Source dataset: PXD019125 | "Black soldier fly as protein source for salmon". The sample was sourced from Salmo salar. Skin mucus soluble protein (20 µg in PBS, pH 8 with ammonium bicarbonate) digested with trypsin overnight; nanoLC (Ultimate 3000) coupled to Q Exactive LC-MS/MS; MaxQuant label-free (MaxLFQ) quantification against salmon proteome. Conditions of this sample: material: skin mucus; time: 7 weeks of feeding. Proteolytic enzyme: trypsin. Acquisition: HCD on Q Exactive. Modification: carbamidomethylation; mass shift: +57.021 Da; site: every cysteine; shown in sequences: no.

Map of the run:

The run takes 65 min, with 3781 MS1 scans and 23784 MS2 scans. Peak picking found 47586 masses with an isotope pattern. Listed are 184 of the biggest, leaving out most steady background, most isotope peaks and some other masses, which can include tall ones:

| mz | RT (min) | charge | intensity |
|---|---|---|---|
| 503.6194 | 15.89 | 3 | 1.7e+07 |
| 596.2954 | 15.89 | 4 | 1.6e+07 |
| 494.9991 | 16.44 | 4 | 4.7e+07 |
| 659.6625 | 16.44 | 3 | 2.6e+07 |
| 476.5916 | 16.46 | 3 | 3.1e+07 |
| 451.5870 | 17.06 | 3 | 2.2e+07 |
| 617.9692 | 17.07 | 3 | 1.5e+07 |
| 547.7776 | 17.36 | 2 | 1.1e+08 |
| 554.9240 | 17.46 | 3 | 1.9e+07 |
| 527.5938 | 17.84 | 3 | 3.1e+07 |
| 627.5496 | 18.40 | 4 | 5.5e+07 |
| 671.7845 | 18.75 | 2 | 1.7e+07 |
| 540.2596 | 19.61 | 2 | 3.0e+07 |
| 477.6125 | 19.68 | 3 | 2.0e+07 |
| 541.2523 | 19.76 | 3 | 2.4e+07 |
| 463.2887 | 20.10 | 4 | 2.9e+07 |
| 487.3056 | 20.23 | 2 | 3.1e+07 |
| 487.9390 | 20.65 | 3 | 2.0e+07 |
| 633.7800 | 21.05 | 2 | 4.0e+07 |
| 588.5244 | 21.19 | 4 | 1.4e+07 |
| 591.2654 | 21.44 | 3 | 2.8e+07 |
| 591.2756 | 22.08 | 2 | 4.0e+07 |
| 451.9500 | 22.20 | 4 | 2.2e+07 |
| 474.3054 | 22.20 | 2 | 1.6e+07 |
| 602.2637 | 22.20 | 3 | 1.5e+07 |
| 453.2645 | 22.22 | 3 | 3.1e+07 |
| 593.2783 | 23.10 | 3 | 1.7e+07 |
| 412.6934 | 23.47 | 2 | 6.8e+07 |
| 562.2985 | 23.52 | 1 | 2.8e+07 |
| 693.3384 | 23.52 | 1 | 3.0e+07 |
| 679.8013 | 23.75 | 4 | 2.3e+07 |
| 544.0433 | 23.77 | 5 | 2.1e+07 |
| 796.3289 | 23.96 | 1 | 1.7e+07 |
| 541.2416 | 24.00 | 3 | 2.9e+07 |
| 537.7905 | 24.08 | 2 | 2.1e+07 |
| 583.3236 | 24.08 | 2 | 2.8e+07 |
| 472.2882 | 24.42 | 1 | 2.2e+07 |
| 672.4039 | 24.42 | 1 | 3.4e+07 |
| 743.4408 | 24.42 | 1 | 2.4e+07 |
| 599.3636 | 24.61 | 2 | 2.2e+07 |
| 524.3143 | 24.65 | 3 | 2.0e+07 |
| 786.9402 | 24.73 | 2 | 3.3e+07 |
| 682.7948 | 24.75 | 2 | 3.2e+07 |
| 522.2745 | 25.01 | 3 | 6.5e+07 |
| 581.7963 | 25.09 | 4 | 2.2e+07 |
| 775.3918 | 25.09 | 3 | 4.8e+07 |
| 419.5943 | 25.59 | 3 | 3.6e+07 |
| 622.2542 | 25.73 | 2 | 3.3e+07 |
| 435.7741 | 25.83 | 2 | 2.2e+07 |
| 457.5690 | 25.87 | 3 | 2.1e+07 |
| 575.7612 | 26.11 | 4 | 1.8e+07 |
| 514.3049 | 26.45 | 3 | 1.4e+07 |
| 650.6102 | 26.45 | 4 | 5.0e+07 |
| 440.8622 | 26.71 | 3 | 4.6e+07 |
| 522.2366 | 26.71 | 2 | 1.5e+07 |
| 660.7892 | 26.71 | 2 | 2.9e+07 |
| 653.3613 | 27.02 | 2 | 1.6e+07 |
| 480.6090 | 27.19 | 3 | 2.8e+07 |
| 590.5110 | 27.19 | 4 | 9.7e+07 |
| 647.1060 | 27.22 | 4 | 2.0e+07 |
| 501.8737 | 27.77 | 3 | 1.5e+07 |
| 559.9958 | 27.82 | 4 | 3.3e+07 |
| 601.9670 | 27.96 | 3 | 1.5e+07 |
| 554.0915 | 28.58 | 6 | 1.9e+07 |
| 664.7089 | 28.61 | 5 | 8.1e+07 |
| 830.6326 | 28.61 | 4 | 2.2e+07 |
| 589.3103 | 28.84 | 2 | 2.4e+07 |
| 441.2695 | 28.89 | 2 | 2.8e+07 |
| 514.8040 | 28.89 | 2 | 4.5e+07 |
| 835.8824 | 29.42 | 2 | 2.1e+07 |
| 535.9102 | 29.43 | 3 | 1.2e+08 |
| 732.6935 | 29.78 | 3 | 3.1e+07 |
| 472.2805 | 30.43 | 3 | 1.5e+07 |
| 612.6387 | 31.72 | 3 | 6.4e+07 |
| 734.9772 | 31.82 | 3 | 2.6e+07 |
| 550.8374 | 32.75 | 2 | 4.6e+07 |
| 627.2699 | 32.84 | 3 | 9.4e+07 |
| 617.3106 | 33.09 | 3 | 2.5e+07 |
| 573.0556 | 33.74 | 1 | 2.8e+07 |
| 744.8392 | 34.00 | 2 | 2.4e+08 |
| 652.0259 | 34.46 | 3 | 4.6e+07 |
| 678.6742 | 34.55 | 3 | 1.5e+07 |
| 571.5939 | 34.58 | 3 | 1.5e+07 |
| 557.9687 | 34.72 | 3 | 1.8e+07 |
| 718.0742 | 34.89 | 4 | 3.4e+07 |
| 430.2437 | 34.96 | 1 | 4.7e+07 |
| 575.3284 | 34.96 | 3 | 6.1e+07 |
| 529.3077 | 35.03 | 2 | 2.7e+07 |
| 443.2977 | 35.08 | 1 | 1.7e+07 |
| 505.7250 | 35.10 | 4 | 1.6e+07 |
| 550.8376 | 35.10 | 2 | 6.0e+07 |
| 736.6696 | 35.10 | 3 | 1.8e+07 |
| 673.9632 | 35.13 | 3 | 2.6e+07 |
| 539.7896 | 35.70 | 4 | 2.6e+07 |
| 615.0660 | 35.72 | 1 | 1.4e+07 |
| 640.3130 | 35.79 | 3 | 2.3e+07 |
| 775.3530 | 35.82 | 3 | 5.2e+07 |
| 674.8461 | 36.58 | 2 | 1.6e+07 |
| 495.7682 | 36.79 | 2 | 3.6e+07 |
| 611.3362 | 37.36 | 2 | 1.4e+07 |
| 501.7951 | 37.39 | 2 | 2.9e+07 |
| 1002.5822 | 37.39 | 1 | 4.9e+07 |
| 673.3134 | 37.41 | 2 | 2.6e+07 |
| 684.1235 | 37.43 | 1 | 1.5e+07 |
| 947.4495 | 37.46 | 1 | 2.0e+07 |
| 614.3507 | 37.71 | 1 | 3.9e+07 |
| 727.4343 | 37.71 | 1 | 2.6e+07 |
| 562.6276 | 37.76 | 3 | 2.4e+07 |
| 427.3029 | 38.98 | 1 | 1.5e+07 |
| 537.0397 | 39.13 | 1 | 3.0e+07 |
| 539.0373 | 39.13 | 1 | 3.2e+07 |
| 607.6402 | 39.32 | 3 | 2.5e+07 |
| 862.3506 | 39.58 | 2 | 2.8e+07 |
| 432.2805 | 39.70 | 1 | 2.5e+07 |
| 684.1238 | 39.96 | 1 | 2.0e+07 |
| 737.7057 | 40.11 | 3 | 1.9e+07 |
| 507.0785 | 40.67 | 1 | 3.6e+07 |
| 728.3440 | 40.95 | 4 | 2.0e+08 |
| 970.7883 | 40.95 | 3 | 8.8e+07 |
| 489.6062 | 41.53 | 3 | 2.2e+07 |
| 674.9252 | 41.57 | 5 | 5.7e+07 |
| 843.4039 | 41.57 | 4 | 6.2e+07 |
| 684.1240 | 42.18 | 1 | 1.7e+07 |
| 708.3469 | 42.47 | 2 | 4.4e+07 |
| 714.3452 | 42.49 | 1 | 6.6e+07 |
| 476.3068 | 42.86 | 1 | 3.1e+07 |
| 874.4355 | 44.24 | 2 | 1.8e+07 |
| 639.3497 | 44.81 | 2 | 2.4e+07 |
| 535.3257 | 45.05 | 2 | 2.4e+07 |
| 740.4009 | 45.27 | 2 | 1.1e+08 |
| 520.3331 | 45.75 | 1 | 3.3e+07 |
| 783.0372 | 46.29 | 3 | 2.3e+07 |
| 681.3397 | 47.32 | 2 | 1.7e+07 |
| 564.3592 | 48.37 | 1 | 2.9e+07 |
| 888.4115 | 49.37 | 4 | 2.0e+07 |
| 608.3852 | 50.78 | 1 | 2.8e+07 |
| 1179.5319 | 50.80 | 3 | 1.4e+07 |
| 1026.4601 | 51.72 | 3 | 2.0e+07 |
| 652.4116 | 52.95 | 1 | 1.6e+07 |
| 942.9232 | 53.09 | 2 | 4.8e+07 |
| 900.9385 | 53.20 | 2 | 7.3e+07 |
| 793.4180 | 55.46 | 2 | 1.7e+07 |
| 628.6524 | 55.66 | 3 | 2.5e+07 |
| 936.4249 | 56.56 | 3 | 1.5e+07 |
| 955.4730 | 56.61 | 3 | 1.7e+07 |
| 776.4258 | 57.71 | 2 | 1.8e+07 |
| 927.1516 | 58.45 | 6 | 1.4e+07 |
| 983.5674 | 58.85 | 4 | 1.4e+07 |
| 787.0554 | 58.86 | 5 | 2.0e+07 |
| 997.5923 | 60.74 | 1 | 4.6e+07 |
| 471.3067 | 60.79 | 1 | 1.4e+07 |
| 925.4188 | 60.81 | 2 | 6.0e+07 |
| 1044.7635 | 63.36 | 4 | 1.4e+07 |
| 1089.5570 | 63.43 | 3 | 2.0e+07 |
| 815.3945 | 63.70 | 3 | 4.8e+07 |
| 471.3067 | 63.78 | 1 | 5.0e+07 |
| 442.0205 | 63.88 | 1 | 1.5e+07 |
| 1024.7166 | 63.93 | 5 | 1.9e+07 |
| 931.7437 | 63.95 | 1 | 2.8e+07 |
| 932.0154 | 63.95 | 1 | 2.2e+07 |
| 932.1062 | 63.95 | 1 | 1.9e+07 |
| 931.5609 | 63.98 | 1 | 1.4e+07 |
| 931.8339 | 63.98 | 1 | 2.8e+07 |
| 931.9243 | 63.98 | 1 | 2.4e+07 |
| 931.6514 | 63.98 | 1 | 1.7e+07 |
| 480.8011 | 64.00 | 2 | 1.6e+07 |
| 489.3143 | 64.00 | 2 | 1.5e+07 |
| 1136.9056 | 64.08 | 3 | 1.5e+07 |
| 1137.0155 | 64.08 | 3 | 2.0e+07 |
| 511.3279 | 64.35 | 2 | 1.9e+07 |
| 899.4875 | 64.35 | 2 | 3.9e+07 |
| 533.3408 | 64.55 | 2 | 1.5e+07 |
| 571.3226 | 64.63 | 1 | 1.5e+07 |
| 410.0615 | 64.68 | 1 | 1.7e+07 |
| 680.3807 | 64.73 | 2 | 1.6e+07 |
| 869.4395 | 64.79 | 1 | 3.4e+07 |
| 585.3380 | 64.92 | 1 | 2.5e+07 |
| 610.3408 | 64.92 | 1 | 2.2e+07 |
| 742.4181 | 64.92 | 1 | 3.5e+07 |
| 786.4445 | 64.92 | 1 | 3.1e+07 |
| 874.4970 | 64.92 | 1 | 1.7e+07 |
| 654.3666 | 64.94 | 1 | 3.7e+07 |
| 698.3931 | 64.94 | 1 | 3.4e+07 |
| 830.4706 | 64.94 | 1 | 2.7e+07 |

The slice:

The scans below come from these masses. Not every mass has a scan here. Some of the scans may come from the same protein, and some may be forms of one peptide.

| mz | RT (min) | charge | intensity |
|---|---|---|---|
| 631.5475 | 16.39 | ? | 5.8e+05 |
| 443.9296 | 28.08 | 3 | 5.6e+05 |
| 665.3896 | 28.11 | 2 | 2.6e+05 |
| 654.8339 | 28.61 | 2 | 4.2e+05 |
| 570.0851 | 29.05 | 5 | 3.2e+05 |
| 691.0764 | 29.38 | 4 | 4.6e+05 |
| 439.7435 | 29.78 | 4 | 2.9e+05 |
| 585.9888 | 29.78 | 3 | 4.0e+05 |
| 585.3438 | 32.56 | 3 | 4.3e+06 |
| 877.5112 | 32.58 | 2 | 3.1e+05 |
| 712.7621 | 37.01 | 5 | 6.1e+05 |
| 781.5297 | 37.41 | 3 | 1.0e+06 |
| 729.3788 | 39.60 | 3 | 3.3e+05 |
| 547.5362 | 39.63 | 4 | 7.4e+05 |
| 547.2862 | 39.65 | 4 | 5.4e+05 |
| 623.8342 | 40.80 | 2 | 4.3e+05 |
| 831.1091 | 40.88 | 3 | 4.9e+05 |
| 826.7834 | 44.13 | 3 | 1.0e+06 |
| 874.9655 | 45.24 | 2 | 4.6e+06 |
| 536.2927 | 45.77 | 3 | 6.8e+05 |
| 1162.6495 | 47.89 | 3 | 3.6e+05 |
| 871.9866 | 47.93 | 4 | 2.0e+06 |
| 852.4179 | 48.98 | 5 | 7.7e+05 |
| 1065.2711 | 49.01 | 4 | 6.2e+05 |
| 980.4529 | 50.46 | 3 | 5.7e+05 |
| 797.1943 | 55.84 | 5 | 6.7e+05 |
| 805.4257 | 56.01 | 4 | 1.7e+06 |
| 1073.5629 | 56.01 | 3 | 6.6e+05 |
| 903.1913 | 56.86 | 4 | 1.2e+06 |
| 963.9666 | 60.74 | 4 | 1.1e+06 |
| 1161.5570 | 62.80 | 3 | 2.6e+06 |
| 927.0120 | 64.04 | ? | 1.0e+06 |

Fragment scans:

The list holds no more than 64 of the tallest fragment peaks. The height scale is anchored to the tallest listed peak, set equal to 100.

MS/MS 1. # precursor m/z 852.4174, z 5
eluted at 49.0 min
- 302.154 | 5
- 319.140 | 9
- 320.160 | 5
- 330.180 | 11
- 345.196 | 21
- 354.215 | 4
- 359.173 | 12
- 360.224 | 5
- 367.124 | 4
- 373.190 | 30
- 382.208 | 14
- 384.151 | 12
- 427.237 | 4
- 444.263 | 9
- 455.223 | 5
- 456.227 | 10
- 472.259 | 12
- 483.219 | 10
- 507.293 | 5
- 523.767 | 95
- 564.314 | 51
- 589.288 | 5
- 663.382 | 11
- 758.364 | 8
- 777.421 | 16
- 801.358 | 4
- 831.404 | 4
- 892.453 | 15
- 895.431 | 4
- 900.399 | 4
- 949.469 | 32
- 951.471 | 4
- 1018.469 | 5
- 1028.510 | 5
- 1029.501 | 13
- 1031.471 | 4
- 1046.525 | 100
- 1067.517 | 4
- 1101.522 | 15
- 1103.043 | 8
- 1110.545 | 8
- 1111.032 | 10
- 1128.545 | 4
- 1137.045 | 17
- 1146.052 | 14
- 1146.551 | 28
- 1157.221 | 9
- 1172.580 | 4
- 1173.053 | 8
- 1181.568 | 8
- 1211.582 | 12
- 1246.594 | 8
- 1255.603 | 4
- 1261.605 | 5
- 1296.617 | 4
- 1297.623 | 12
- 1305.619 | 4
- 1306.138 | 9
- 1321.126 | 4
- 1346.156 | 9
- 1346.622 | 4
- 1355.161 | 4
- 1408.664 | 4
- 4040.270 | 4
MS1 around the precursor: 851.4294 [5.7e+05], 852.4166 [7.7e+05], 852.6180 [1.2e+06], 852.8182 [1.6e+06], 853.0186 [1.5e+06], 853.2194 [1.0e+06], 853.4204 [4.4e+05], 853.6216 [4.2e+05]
Peptide: AGMIVTFAPANVTTEVKSVEMHHETLESAMPGDNVGFNVK (prob. 90%)
Assignments: 360.22 y3+, 507.29 y4+, 564.31 y5+, 663.38 y6+, 777.42 y7+, 892.45 y8+, 949.47 y9+, 1046.53 y10+, 523.77 y10++, 589.29 y11++, 373.19 b4+, 472.26 b5+, 1028.51 y10-H2O+, 895.43 y17-H2O++, 345.20 a4+, 444.26 a5+, 302.15 internal GMI, 319.14 internal GFN, 320.16 internal TFA, 382.21 internal PANV, 384.15 internal PGDN, 483.22 internal PGDNV

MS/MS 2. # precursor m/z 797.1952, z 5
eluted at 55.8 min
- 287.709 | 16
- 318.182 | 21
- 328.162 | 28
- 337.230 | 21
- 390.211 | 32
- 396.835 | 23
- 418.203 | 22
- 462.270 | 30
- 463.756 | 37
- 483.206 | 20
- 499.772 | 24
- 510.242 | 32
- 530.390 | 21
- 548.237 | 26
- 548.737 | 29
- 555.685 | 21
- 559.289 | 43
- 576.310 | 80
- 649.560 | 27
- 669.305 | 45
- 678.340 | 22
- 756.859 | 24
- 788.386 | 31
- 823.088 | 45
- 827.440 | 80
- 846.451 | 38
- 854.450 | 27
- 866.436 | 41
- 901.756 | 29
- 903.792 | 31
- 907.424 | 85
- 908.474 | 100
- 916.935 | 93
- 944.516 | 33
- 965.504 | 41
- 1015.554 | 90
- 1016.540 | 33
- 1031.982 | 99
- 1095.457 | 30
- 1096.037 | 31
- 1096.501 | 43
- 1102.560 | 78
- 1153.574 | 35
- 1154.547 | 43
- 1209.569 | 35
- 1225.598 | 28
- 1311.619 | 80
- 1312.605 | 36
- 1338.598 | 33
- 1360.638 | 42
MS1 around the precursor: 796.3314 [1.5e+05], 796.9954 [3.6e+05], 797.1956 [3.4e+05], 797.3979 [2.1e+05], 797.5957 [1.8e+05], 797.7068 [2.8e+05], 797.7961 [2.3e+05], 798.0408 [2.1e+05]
Peptide: KIGYNPATVAFVPISGWHGDNMLEASANMGWFKGWK picked at isotope +2 (prob. 40%); KIGYNPATVAFVPISGWHGDNMLEASAN[+0.9840]MGWFKGWK picked at isotope +1 (prob. 15%)
A deamidated peptide is hard to tell from a heavier isotope of the unmodified one.
Assignments for the first candidate: 390.21 y3+, 908.47 y7+, 1153.57 y9+, 1311.62 y11+, 462.27 b4+, 576.31 b5+, 944.52 b9+, 1015.55 b10+, 559.29 b5-NH3+, 827.44 b8-H2O+, 463.76 b9-H2O++, 499.77 b10-NH3++, 318.18 internal VAF

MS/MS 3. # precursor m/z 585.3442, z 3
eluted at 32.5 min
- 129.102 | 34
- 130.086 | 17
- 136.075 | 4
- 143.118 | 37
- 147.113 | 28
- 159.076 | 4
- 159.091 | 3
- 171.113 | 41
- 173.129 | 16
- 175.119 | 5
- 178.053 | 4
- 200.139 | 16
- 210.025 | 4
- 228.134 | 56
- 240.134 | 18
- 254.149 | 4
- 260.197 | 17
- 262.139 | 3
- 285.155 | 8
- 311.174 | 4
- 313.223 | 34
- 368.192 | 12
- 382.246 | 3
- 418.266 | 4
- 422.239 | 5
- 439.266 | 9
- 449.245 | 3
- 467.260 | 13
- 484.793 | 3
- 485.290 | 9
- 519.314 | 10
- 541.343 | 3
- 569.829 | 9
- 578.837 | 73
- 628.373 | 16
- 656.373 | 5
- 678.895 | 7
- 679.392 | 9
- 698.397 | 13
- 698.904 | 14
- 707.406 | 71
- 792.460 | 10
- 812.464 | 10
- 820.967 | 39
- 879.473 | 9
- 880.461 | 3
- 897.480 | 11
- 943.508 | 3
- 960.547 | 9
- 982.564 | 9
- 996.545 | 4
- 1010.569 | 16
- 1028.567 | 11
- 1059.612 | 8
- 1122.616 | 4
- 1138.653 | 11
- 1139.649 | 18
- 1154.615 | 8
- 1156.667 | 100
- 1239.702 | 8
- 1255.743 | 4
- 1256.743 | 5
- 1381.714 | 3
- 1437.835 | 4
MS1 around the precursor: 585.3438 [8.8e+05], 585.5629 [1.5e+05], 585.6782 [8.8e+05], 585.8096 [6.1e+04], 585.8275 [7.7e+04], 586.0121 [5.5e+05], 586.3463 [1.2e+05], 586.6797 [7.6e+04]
Peptide: IGGIGTVPVGRVETGTLK (prob. 99%)
Assignments: 147.11 y1+, 260.20 y2+, 418.27 y4+, 519.31 y5+, 960.55 y9+, 1059.61 y10+, 1156.67 y11+, 578.84 y11++, 1255.74 y12+, 628.37 y12++, 678.90 y13++, 707.41 y14++, 792.46 y16++, 820.97 y17++, 171.11 b2+, 228.13 b3+, 129.10 y1-H2O+, 130.09 y1-NH3+, 1138.65 y11-H2O+, 1139.65 y11-NH3+, 569.83 y11-H2O++, 698.40 y14-H2O++, 812.46 y17-NH3++, 143.12 a2+, 200.14 a3+, 159.08 internal GT, 254.15 internal PVG, 285.16 internal GGIG, 679.39 y13++ 13C, 698.90 y14-H2O++ 13C, 1256.74 y12+ 13C

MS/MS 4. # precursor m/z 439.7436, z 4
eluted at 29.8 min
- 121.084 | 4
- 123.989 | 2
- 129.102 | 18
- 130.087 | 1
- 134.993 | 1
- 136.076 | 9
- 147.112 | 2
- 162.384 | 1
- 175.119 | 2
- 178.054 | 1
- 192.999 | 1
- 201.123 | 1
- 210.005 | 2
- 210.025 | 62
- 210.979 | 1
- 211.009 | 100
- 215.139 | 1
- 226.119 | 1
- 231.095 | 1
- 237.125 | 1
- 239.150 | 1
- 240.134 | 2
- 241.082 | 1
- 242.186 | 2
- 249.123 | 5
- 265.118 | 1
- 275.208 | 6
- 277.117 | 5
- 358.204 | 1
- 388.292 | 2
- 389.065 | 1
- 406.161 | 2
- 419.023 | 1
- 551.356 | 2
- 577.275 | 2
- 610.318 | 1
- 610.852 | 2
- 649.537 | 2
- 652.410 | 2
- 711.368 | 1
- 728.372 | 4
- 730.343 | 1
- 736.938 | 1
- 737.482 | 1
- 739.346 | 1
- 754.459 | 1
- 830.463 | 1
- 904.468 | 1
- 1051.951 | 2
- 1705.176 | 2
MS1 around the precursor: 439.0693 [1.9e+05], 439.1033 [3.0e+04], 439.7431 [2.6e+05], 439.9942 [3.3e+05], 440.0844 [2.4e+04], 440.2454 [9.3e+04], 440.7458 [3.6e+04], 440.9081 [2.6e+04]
Peptide: FEEIQKEVTTYIKK (prob. 90%)
Assignments: 147.11 y1+, 275.21 y2+, 388.29 y3+, 551.36 y4+, 277.12 b2+, 406.16 b3+, 129.10 y1-H2O+, 130.09 y1-NH3+, 610.85 y10-NH3++, 249.12 a2+, 136.08 imm. Y

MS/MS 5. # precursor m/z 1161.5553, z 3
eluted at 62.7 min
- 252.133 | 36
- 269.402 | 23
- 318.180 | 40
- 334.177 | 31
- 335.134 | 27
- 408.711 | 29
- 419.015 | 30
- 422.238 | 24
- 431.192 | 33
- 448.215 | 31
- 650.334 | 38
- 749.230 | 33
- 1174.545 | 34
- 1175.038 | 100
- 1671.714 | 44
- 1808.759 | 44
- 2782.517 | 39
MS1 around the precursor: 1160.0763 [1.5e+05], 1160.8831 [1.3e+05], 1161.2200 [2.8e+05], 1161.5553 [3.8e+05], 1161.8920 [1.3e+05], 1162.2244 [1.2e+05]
Peptide: IGYNPATVAFVPISGWHGDN[+0.9840]MLEASANMGWFK picked at isotope +1 (prob. 30%); IGYNPATVAFVPISGWHGDNMLEASAN[+0.9840]MGWFK picked at isotope +1 (prob. 25%)
Assignments for the first candidate: 1671.71 y15+, 1808.76 y16+, 1175.04 y21++, 334.18 b3+, 448.22 b4+, 431.19 b4-NH3+, 318.18 internal VAF, 335.13 internal GYN

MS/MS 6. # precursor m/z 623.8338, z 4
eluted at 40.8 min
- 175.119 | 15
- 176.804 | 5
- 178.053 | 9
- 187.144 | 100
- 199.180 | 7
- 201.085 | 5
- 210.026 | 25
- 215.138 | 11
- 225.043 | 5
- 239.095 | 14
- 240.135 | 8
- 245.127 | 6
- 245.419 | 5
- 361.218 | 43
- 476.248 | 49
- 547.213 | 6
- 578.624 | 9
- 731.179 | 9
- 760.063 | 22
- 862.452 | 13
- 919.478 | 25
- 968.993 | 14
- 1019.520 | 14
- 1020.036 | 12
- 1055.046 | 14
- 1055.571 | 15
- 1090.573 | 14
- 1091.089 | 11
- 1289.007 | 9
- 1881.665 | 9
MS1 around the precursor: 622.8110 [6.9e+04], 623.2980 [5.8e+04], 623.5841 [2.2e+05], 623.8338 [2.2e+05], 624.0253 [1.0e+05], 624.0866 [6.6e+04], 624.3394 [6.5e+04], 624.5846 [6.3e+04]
Peptide: TLPAATVDKAREIFTSSNIDVSR picked at isotope +1 (prob. 90%)
Assignments: 175.12 y1+, 361.22 y3+, 476.25 y4+, 919.48 y16++, 968.99 y17++, 1019.52 y18++, 1055.05 y19++, 1090.57 y20++, 215.14 b2+, 245.13 y2-NH3+, 187.14 a2+, 240.14 internal PAA

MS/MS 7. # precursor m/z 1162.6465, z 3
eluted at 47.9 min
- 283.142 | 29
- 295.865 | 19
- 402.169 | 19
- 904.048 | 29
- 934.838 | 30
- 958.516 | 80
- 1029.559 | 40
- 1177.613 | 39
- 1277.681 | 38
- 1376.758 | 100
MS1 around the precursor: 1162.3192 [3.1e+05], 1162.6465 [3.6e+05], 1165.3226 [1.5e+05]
Peptide: IGGIGTVPVGRVETGTLKAGMIVTFAPANVTTEVK picked at isotope +2 (prob. 60%)
Assignments: 958.52 y9+, 1029.56 y10+, 1277.68 y12+, 1376.76 y13+, 283.14 internal PAN

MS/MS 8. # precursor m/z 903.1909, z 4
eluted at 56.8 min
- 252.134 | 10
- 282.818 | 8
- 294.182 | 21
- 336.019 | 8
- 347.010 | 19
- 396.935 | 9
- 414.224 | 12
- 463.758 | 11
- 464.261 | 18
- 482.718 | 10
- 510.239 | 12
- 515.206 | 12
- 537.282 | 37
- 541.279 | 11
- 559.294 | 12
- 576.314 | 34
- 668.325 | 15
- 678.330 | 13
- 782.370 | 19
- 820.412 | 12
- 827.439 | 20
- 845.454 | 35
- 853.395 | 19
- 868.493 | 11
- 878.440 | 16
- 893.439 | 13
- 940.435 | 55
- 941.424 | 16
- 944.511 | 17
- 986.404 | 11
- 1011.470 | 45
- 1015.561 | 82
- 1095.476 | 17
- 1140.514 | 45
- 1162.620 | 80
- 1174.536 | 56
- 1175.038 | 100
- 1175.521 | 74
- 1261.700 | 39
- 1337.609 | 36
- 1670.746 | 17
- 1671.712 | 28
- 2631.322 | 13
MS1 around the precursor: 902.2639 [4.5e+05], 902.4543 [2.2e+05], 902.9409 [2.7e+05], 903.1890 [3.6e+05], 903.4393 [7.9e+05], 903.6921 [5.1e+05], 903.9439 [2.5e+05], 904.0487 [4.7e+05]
Peptide: KIGYNPATVAFVPISGWHGDNMLEASANMGWFK picked at isotope +1 (prob. 85%)
Assignments: 294.18 y2+, 537.28 y4+, 668.33 y5+, 782.37 y6+, 853.40 y7+, 940.44 y8+, 1011.47 y9+, 1140.51 y10+, 1670.75 y15+, 1174.54 y21++, 576.31 b5+, 845.45 b8+, 944.51 b9+, 1015.56 b10+, 1162.62 b11+, 1261.70 b12+, 559.29 b5-NH3+, 827.44 b8-H2O+, 414.22 b8-H2O++, 463.76 b9-H2O++, 541.28 internal PISGW, 464.26 b9-H2O++ 13C, 1175.04 y21++ 13C

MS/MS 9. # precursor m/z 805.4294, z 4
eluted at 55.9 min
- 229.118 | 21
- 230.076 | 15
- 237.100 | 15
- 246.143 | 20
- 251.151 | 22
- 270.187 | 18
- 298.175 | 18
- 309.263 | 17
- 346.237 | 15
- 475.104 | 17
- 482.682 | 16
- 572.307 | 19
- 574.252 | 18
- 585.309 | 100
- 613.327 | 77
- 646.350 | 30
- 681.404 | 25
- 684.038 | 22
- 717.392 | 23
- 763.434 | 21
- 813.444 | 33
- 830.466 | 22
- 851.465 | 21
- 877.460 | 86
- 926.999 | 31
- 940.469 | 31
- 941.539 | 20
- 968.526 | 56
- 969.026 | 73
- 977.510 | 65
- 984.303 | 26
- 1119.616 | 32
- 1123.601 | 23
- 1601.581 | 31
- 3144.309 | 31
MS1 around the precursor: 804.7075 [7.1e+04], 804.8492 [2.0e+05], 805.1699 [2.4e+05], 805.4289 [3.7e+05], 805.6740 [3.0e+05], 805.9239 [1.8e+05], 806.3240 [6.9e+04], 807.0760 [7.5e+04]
Peptide: IRDLDSIKHLGIYNDVTLTSVEIDNFNI picked at isotope +1 (prob. 85%)
Assignments: 246.14 y2+, 270.19 b2+, 613.33 b5+, 813.44 b7+, 941.54 b8+, 681.40 b12++, 877.46 b15++, 585.31 b15+++, 927.00 b16++, 977.51 b17++, 229.12 y2-NH3+, 968.53 b17-H2O++, 969.03 b17-NH3++, 230.08 internal ND, 251.15 internal HL

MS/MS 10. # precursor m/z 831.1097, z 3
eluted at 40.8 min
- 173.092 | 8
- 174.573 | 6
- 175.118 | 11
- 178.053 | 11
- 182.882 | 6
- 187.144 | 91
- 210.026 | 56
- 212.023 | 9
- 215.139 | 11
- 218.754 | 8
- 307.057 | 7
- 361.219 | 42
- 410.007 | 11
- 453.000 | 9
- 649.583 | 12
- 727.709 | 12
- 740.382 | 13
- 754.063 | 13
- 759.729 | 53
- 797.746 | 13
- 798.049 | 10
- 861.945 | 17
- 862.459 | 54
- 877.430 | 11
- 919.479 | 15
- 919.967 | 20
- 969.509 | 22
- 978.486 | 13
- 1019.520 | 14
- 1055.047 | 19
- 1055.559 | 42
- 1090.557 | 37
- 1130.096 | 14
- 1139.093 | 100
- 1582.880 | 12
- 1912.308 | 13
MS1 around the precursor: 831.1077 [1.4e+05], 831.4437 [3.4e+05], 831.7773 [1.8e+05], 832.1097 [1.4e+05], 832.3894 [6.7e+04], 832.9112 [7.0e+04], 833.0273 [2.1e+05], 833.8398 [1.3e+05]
Peptide: TLPAATVDKAREIFTSSNIDVSR (prob. 90%)
Assignments: 175.12 y1+, 361.22 y3+, 877.43 y8+, 978.49 y9+, 861.95 y15++, 919.48 y16++, 1019.52 y18++, 1055.05 y19++, 1090.56 y20++, 1139.09 y21++, 759.73 y21+++, 215.14 b2+, 1130.10 y21-H2O++, 187.14 a2+, 173.09 internal AT

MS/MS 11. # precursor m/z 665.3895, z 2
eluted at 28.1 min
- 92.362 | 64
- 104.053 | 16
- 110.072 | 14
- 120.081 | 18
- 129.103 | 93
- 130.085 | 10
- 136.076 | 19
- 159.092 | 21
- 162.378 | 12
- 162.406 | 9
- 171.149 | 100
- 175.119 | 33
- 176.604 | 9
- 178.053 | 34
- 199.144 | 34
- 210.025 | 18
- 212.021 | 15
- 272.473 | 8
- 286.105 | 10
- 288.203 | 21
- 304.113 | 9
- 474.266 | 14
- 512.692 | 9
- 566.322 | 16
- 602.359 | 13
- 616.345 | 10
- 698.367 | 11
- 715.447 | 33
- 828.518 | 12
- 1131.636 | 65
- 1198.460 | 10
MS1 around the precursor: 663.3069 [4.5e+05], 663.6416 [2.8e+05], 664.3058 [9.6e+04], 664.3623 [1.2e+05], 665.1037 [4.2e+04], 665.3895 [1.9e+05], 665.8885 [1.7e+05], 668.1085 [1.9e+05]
Peptide: VVSSEILKGELR (prob. 99%)
Assignments: 175.12 y1+, 288.20 y2+, 474.27 y4+, 602.36 y5+, 715.45 y6+, 1131.64 y10+, 566.32 y10++, 199.14 b2+, 171.15 a2+, 286.11 internal SSE-H2O, 304.11 internal SSE

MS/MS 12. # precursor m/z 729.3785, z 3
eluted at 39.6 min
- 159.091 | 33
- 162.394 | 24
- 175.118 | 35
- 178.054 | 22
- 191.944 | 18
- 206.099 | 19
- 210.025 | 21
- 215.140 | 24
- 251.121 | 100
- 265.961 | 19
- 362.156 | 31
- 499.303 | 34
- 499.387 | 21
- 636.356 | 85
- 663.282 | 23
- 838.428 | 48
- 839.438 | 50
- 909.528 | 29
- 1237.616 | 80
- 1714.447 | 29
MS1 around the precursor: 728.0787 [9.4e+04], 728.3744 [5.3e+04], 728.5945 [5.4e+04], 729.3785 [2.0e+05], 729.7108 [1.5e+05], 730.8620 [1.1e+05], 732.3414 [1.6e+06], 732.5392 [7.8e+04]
Peptide: MFTLNLTKGNDIAMHINPR (prob. 90%)
Assignments: 175.12 y1+, 499.30 y4+, 636.36 y5+, 838.43 y7+, 1237.62 y11+, 362.16 b3-H2O+, 251.12 a2+, 215.14 internal TL, 839.44 y7+ 13C

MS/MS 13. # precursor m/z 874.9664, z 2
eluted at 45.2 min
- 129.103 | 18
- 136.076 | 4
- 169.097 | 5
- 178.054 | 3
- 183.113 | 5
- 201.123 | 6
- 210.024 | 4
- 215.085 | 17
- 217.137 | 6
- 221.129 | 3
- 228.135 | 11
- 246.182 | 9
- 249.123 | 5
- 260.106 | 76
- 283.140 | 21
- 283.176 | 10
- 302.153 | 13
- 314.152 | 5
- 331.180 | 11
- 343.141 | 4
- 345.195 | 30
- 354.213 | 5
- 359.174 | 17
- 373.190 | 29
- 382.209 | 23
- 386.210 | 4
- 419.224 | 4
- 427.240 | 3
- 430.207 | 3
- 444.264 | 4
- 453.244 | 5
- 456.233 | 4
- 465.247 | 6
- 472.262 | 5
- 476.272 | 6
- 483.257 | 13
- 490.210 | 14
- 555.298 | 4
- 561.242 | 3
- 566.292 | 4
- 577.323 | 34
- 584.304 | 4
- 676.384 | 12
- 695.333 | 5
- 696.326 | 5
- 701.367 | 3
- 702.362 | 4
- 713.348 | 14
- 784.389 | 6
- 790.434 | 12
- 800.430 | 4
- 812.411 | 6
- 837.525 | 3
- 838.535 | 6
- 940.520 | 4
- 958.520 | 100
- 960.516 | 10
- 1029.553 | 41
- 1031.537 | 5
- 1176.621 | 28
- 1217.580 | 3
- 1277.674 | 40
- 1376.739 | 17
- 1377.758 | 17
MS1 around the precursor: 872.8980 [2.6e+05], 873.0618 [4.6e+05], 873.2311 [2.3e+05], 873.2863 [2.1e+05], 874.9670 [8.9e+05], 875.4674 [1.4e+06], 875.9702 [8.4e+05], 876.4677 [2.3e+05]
Peptide: AGMIVTFAPANVTTEVK (prob. 99%)
Assignments: 246.18 y2+, 476.27 y4+, 577.32 y5+, 676.38 y6+, 790.43 y7+, 958.52 y9+, 1029.55 y10+, 1176.62 y11+, 1277.67 y12+, 1376.74 y13+, 260.11 b3+, 373.19 b4+, 472.26 b5+, 129.10 y1-H2O+, 940.52 y9-H2O+, 555.30 b6-H2O+, 702.36 b7-H2O+, 345.20 a4+, 444.26 a5+, 169.10 internal AP, 183.11 internal VT-H2O, 201.12 internal VT, 221.13 internal TF-CO, 249.12 internal TF, 283.14 internal PAN, 302.15 internal GMI, 382.21 internal PANV, 483.26 internal PANVT, 584.30 internal PANVTT

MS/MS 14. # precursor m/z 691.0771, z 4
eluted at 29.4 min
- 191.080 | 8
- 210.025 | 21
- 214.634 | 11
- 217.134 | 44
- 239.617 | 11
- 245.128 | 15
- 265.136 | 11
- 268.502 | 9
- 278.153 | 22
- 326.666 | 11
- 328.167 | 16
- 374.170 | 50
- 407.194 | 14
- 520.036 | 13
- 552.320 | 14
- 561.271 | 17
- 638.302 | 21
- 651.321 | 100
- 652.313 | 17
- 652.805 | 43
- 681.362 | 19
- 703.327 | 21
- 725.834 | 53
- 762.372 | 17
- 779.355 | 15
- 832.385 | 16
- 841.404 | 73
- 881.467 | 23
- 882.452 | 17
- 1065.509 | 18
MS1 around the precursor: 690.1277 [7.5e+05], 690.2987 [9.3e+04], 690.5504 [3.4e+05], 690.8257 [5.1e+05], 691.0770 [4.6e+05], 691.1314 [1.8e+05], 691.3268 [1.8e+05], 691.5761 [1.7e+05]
Peptide: WGKEEREHNHFPFTQGQPFEMK picked at isotope +2 (prob. 60%)
Assignments: 278.15 y2+, 407.19 y3+, 651.32 y5+, 1065.51 y9+, 725.83 b11++, 374.17 internal PFE

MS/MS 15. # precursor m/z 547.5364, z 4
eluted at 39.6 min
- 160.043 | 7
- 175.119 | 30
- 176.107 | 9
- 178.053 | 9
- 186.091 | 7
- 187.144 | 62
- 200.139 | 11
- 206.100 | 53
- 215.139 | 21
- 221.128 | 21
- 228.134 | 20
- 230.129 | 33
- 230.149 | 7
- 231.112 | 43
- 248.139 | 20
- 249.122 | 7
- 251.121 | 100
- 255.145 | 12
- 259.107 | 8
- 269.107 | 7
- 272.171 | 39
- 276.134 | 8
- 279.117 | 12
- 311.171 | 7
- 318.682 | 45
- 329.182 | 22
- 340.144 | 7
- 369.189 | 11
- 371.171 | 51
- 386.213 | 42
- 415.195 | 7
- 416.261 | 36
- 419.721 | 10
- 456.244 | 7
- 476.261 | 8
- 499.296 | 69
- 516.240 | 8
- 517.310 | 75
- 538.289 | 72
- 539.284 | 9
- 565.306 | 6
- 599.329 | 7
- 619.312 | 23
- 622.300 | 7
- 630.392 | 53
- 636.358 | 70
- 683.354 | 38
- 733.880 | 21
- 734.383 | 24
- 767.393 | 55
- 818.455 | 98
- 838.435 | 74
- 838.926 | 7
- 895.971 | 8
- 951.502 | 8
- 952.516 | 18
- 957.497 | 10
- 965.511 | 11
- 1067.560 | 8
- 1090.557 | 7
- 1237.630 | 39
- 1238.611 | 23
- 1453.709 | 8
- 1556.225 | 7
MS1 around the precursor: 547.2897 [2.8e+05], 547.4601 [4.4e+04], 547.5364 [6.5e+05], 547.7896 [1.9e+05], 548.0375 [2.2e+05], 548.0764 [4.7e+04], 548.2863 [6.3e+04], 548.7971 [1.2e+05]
Peptide: MFTLNLTKGNDIAMHINPR picked at isotope +1 (prob. 99%)
Assignments: 175.12 y1+, 272.17 y2+, 386.21 y3+, 499.30 y4+, 636.36 y5+, 318.68 y5++, 767.39 y6+, 838.44 y7+, 419.72 y7++, 951.50 y8+, 476.26 y8++, 1237.63 y11+, 619.31 y11++, 683.35 y12++, 733.88 y13++, 565.31 y15+++, 279.12 b2+, 255.15 y2-NH3+, 369.19 y3-NH3+, 838.93 y15-NH3++, 251.12 a2+, 187.14 internal TL-CO, 200.14 internal LN-CO, 215.14 internal TL, 221.13 internal FT-CO, 228.13 internal LN, 230.15 internal TK, 231.11 internal FT-H2O, 249.12 internal FT, 269.11 internal MH, 311.17 internal TLN-H2O, 329.18 internal TLN, 340.14 internal AMH, 415.20 internal KGND, 734.38 y13++ 13C

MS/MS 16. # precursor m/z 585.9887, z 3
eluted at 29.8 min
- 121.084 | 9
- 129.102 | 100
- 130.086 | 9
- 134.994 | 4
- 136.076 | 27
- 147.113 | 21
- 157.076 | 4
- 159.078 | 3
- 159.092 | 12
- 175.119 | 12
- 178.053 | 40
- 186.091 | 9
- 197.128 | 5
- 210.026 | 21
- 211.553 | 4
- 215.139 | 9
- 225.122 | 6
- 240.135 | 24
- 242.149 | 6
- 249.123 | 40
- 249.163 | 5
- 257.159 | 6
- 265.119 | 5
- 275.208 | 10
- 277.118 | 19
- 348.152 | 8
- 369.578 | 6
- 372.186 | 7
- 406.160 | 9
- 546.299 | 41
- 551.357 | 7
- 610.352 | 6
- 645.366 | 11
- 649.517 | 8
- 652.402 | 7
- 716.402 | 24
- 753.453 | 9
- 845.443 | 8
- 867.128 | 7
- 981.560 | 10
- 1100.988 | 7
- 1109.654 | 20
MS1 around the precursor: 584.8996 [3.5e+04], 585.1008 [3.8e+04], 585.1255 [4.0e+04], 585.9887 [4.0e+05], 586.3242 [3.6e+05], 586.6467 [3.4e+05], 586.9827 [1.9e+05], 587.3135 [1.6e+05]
Same neutral mass as scan 4, at another charge and at about the same time. The peaks in common include that scan's b2+, b3+, y1+, y2+ and y4+.
Peptide: FEEIQKEVTTYIKK (prob. 99%)
Assignments: 147.11 y1+, 275.21 y2+, 551.36 y4+, 652.40 y5+, 753.45 y6+, 981.56 y8+, 1109.65 y9+, 277.12 b2+, 406.16 b3+, 129.10 y1-H2O+, 130.09 y1-NH3+, 610.35 y10-H2O++, 249.12 a2+, 136.08 imm. Y

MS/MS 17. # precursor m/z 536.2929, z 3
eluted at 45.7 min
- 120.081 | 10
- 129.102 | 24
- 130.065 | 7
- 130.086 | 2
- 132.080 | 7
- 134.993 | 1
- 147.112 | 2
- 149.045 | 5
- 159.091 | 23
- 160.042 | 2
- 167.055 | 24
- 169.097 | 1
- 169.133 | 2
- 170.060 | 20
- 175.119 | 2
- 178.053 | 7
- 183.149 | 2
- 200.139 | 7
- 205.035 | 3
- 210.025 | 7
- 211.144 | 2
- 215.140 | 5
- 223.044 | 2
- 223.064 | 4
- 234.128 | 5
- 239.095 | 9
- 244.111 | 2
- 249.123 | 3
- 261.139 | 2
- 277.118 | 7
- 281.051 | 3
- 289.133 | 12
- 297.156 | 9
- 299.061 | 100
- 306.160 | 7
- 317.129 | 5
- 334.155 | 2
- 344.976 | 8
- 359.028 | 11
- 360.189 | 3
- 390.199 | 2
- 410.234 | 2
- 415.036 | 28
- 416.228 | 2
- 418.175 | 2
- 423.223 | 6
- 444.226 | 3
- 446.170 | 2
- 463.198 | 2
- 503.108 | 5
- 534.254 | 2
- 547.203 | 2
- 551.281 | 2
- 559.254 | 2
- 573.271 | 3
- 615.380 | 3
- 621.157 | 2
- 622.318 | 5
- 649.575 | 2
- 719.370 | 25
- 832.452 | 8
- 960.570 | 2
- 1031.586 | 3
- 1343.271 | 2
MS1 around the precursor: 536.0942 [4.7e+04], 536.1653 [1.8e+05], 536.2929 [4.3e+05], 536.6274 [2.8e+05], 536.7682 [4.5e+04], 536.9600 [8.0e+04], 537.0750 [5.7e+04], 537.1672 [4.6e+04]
Peptide: WFEIAKLPAQFEK (prob. 99%)
Assignments: 147.11 y1+, 423.22 y3+, 551.28 y4+, 622.32 y5+, 719.37 y6+, 360.19 y6++, 832.45 y7+, 1031.59 y9+, 334.16 b2+, 463.20 b3+, 129.10 y1-H2O+, 130.09 y1-NH3+, 534.25 y4-NH3+, 306.16 a2+, 297.16 internal PAQ, 390.20 internal FEI, 444.23 internal PAQF, 120.08 imm. F, 159.09 imm. W

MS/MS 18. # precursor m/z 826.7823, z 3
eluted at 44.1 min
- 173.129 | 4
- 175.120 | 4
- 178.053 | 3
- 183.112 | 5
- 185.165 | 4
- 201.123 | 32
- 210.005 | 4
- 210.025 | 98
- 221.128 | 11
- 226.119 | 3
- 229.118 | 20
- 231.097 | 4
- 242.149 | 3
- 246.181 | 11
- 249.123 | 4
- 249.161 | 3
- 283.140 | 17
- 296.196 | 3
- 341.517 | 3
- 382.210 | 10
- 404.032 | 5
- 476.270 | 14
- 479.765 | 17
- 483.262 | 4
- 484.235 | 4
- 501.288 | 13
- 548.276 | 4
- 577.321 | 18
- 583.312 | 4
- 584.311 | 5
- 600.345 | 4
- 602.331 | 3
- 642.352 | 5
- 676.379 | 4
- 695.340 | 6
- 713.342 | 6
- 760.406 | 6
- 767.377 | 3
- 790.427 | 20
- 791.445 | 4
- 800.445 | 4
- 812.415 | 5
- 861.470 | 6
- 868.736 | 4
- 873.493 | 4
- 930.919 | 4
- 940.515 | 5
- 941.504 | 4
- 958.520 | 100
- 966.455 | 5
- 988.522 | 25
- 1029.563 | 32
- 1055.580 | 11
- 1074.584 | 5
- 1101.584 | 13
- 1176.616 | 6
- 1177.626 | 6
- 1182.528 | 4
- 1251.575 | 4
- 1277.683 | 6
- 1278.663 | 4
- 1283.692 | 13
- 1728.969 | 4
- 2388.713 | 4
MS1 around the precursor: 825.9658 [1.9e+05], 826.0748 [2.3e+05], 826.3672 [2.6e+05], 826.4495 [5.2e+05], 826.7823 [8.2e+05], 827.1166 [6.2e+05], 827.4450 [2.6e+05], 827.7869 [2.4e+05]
Peptide: VETGTLKAGMIVTFAPANVTTEVK picked at isotope +1 (prob. 99%)
Assignments: 246.18 y2+, 476.27 y4+, 577.32 y5+, 676.38 y6+, 790.43 y7+, 861.47 y8+, 958.52 y9+, 479.77 y9++, 1029.56 y10+, 1176.62 y11+, 1277.68 y12+, 1074.58 y21++, 229.12 b2+, 800.45 b8+, 988.52 b10+, 1101.58 b11+, 760.41 b15++, 940.52 y9-H2O+, 941.50 y9-NH3+, 583.31 b6-H2O+, 1283.69 b13-H2O+, 642.35 b13-H2O++, 201.12 a2+, 221.13 internal TF-CO, 231.10 internal ET, 249.12 internal TF, 283.14 internal PAN, 382.21 internal PANV, 584.31 b6-H2O+ 13C, 1177.63 y11+ 13C

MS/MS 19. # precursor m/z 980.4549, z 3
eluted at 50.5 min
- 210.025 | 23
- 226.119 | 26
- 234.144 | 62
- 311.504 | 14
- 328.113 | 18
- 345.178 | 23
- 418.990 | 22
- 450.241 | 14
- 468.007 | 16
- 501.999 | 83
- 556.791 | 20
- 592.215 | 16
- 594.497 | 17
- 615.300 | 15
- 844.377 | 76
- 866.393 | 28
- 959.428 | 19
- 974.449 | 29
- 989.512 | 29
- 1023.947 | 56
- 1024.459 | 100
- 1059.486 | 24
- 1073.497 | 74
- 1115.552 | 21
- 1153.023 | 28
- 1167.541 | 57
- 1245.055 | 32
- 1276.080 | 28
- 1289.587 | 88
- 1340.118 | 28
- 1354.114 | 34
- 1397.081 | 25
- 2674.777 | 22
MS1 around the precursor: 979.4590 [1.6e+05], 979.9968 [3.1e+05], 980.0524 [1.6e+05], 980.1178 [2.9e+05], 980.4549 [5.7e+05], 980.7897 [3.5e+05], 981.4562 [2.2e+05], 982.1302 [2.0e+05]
Peptide: not identified

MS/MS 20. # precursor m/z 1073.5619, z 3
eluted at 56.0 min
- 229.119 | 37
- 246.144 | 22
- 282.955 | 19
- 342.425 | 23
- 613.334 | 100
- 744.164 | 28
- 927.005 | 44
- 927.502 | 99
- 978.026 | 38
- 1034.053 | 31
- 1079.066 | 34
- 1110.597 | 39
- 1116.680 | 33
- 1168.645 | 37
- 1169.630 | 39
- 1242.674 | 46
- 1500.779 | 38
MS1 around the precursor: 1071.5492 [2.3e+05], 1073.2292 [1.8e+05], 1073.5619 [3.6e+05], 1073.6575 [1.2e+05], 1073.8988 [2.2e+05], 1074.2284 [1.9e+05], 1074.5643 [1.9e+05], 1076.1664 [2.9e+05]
Peptide: IRDLDSIKHLGIYNDVTLTSVEIDNFNI picked at isotope +1 (prob. 55%)
Assignments: 246.14 y2+, 613.33 b5+, 927.01 b16++, 1034.05 b18++, 229.12 y2-NH3+, 1168.65 b21-H2O++, 927.50 b16++ 13C

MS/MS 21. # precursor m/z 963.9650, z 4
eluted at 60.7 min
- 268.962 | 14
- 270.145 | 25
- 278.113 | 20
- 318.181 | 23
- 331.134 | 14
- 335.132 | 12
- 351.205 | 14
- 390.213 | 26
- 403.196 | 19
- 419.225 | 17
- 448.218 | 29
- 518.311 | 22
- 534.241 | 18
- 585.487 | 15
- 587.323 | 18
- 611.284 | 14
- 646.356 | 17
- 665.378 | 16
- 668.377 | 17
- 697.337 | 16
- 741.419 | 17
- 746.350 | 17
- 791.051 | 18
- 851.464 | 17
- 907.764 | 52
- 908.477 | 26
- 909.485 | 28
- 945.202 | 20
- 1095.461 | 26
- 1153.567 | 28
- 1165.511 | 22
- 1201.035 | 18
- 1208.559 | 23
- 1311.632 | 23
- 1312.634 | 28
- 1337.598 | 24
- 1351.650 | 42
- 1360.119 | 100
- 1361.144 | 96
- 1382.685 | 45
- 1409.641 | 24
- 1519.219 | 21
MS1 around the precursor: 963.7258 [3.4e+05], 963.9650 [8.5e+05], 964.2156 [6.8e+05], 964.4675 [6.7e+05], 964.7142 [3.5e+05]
Peptide: IGYNPATVAFVPISGWHGDNMLEASANMGWFKGWK picked at isotope +1 (prob. 80%); IGYNPATVAFVPISGWHGDN[+0.9840]MLEASANMGWFKGWK (prob. 5%)
A deamidated peptide is hard to tell from a heavier isotope of the unmodified one.
Assignments for the first candidate: 390.21 y3+, 518.31 y4+, 665.38 y5+, 851.46 y6+, 908.48 y7+, 1153.57 y9+, 1311.63 y11+, 1382.69 y12+, 1360.12 y24++, 1409.64 y25++, 448.22 b4+, 270.15 internal PAT, 318.18 internal VAF, 587.32 internal PATVAF, 909.49 y7+ 13C, 1312.63 y11+ 13C

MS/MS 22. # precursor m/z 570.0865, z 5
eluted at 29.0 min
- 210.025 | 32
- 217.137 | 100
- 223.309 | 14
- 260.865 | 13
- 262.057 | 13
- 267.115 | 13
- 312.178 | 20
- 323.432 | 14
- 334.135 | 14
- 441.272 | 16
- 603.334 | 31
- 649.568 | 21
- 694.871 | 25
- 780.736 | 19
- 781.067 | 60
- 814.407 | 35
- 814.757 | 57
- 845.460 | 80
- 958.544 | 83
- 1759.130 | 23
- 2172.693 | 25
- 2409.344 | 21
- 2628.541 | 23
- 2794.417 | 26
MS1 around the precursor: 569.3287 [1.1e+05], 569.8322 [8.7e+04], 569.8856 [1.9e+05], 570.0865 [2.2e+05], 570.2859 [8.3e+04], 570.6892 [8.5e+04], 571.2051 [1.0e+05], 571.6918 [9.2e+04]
Peptide: IMCTNNEFRVAVNNSHLLEYKHR picked at isotope +1 (prob. 85%)
Assignments: 312.18 y2+, 603.33 y4+, 845.46 y6+, 958.54 y7+, 780.74 y19+++, 217.14 a2+, 781.07 y19+++ 13C

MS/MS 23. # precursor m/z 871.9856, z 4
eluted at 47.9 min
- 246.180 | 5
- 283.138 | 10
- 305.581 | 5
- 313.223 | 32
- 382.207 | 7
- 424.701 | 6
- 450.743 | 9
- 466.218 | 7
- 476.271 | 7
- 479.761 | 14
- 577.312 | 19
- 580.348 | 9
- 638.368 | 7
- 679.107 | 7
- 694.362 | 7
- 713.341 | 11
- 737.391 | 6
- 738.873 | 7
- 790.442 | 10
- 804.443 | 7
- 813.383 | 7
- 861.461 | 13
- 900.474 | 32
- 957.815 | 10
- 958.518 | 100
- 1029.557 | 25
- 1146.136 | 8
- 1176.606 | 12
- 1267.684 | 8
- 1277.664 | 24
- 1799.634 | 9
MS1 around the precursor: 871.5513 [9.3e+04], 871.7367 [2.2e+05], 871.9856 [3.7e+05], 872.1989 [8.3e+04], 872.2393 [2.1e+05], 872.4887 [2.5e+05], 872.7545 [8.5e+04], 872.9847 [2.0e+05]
Peptide: IGGIGTVPVGRVETGTLKAGMIVTFAPANVTTEVK picked at isotope +1 (prob. 90%)
Assignments: 246.18 y2+, 476.27 y4+, 577.31 y5+, 790.44 y7+, 861.46 y8+, 958.52 y9+, 479.76 y9++, 1029.56 y10+, 1176.61 y11+, 1277.66 y12+, 804.44 b17++, 580.35 b7-H2O+, 1146.14 b24-NH3++, 283.14 internal PAN, 313.22 internal LKA, 382.21 internal PANV

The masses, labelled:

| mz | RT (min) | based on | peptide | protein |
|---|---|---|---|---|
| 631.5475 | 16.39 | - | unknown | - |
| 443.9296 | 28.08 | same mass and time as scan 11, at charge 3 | VVSSEILKGELR | apoda.1 |
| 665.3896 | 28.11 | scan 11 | VVSSEILKGELR | apoda.1 |
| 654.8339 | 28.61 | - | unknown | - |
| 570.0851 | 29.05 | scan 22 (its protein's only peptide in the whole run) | IMCTNNEFRVAVNNSHLLEYKHR picked at isotope +1 | lgals3b (rests on one peptide) |
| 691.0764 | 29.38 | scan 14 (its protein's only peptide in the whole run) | WGKEEREHNHFPFTQGQPFEMK picked at isotope +2 (uncertain) | lgals3b, if the peptide is right (rests on one peptide) |
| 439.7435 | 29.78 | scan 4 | FEEIQKEVTTYIKK | EF1A2 |
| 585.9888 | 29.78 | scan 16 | FEEIQKEVTTYIKK | EF1A2 |
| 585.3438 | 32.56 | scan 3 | IGGIGTVPVGRVETGTLK | EF1A2 |
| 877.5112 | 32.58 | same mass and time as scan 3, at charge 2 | IGGIGTVPVGRVETGTLK | EF1A2 |
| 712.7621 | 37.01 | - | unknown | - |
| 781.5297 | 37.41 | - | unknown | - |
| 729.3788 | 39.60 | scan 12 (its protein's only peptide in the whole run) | MFTLNLTKGNDIAMHINPR | lgals3b (rests on one peptide) |
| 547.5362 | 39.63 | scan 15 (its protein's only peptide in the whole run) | MFTLNLTKGNDIAMHINPR picked at isotope +1 | lgals3b (rests on one peptide) |
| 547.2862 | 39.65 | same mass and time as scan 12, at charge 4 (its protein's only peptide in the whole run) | MFTLNLTKGNDIAMHINPR | lgals3b (rests on one peptide) |
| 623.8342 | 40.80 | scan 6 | TLPAATVDKAREIFTSSNIDVSR picked at isotope +1 | apoda.1 |
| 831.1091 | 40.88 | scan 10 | TLPAATVDKAREIFTSSNIDVSR | apoda.1 |
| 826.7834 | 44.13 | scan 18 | VETGTLKAGMIVTFAPANVTTEVK picked at isotope +1 | EF1A2 |
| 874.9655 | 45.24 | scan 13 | AGMIVTFAPANVTTEVK | EF1A2 |
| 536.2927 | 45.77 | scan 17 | WFEIAKLPAQFEK | apoda.1 |
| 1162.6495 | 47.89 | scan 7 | IGGIGTVPVGRVETGTLKAGMIVTFAPANVTTEVK picked at isotope +2 (uncertain) | EF1A2, if the peptide is right |
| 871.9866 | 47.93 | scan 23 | IGGIGTVPVGRVETGTLKAGMIVTFAPANVTTEVK picked at isotope +1 | EF1A2 |
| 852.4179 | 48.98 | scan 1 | AGMIVTFAPANVTTEVKSVEMHHETLESAMPGDNVGFNVK | EF1A2 |
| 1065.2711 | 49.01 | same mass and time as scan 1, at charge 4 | AGMIVTFAPANVTTEVKSVEMHHETLESAMPGDNVGFNVK | EF1A2 |
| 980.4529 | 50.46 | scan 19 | unknown | - |
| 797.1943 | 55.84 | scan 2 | KIGYNPATVAFVPISGWHGDNMLEASANMGWFKGWK picked at isotope +2 (only a guess) | EF1A2, if the peptide is right |
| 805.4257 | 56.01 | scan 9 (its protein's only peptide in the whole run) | IRDLDSIKHLGIYNDVTLTSVEIDNFNI picked at isotope +1 | lgals3b (rests on one peptide) |
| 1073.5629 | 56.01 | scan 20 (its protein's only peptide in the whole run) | IRDLDSIKHLGIYNDVTLTSVEIDNFNI picked at isotope +1 (uncertain) | lgals3b, if the peptide is right (rests on one peptide) |
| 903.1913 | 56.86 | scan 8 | KIGYNPATVAFVPISGWHGDNMLEASANMGWFK picked at isotope +1 | EF1A2 |
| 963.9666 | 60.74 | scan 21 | IGYNPATVAFVPISGWHGDNMLEASANMGWFKGWK picked at isotope +1 (uncertain) | EF1A2 |
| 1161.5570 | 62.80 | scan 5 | IGYNPATVAFVPISGWHGDN[+0.9840]MLEASANMGWFK picked at isotope +1 (only a guess) | EF1A2, if the peptide is right |
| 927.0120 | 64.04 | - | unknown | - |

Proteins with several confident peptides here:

- Scans 1, 3, 4, 8, 13, 16, 18, 21 and 23: 8 peptides of Elongation factor 1-alpha (EF1A2, C0HAL2). These scans cover residues 167-215 and 256-313 of its 461 residues. Scans 2, 5 and 7 may belong here too.
- Scans 6, 10, 11 and 17: 3 peptides of Apolipoprotein D (apoda.1, A0A1S3QZH9). These scans cover residues 45-57, 75-86 and 152-174 of its 184 residues.
- Scans 9, 12, 15 and 22: 3 peptides of Galectin (lgals3b, A0A1S3RDP5). These scans cover residues 146-164 and 205-255 of its 255 residues. Scans 14 and 20 may belong here too.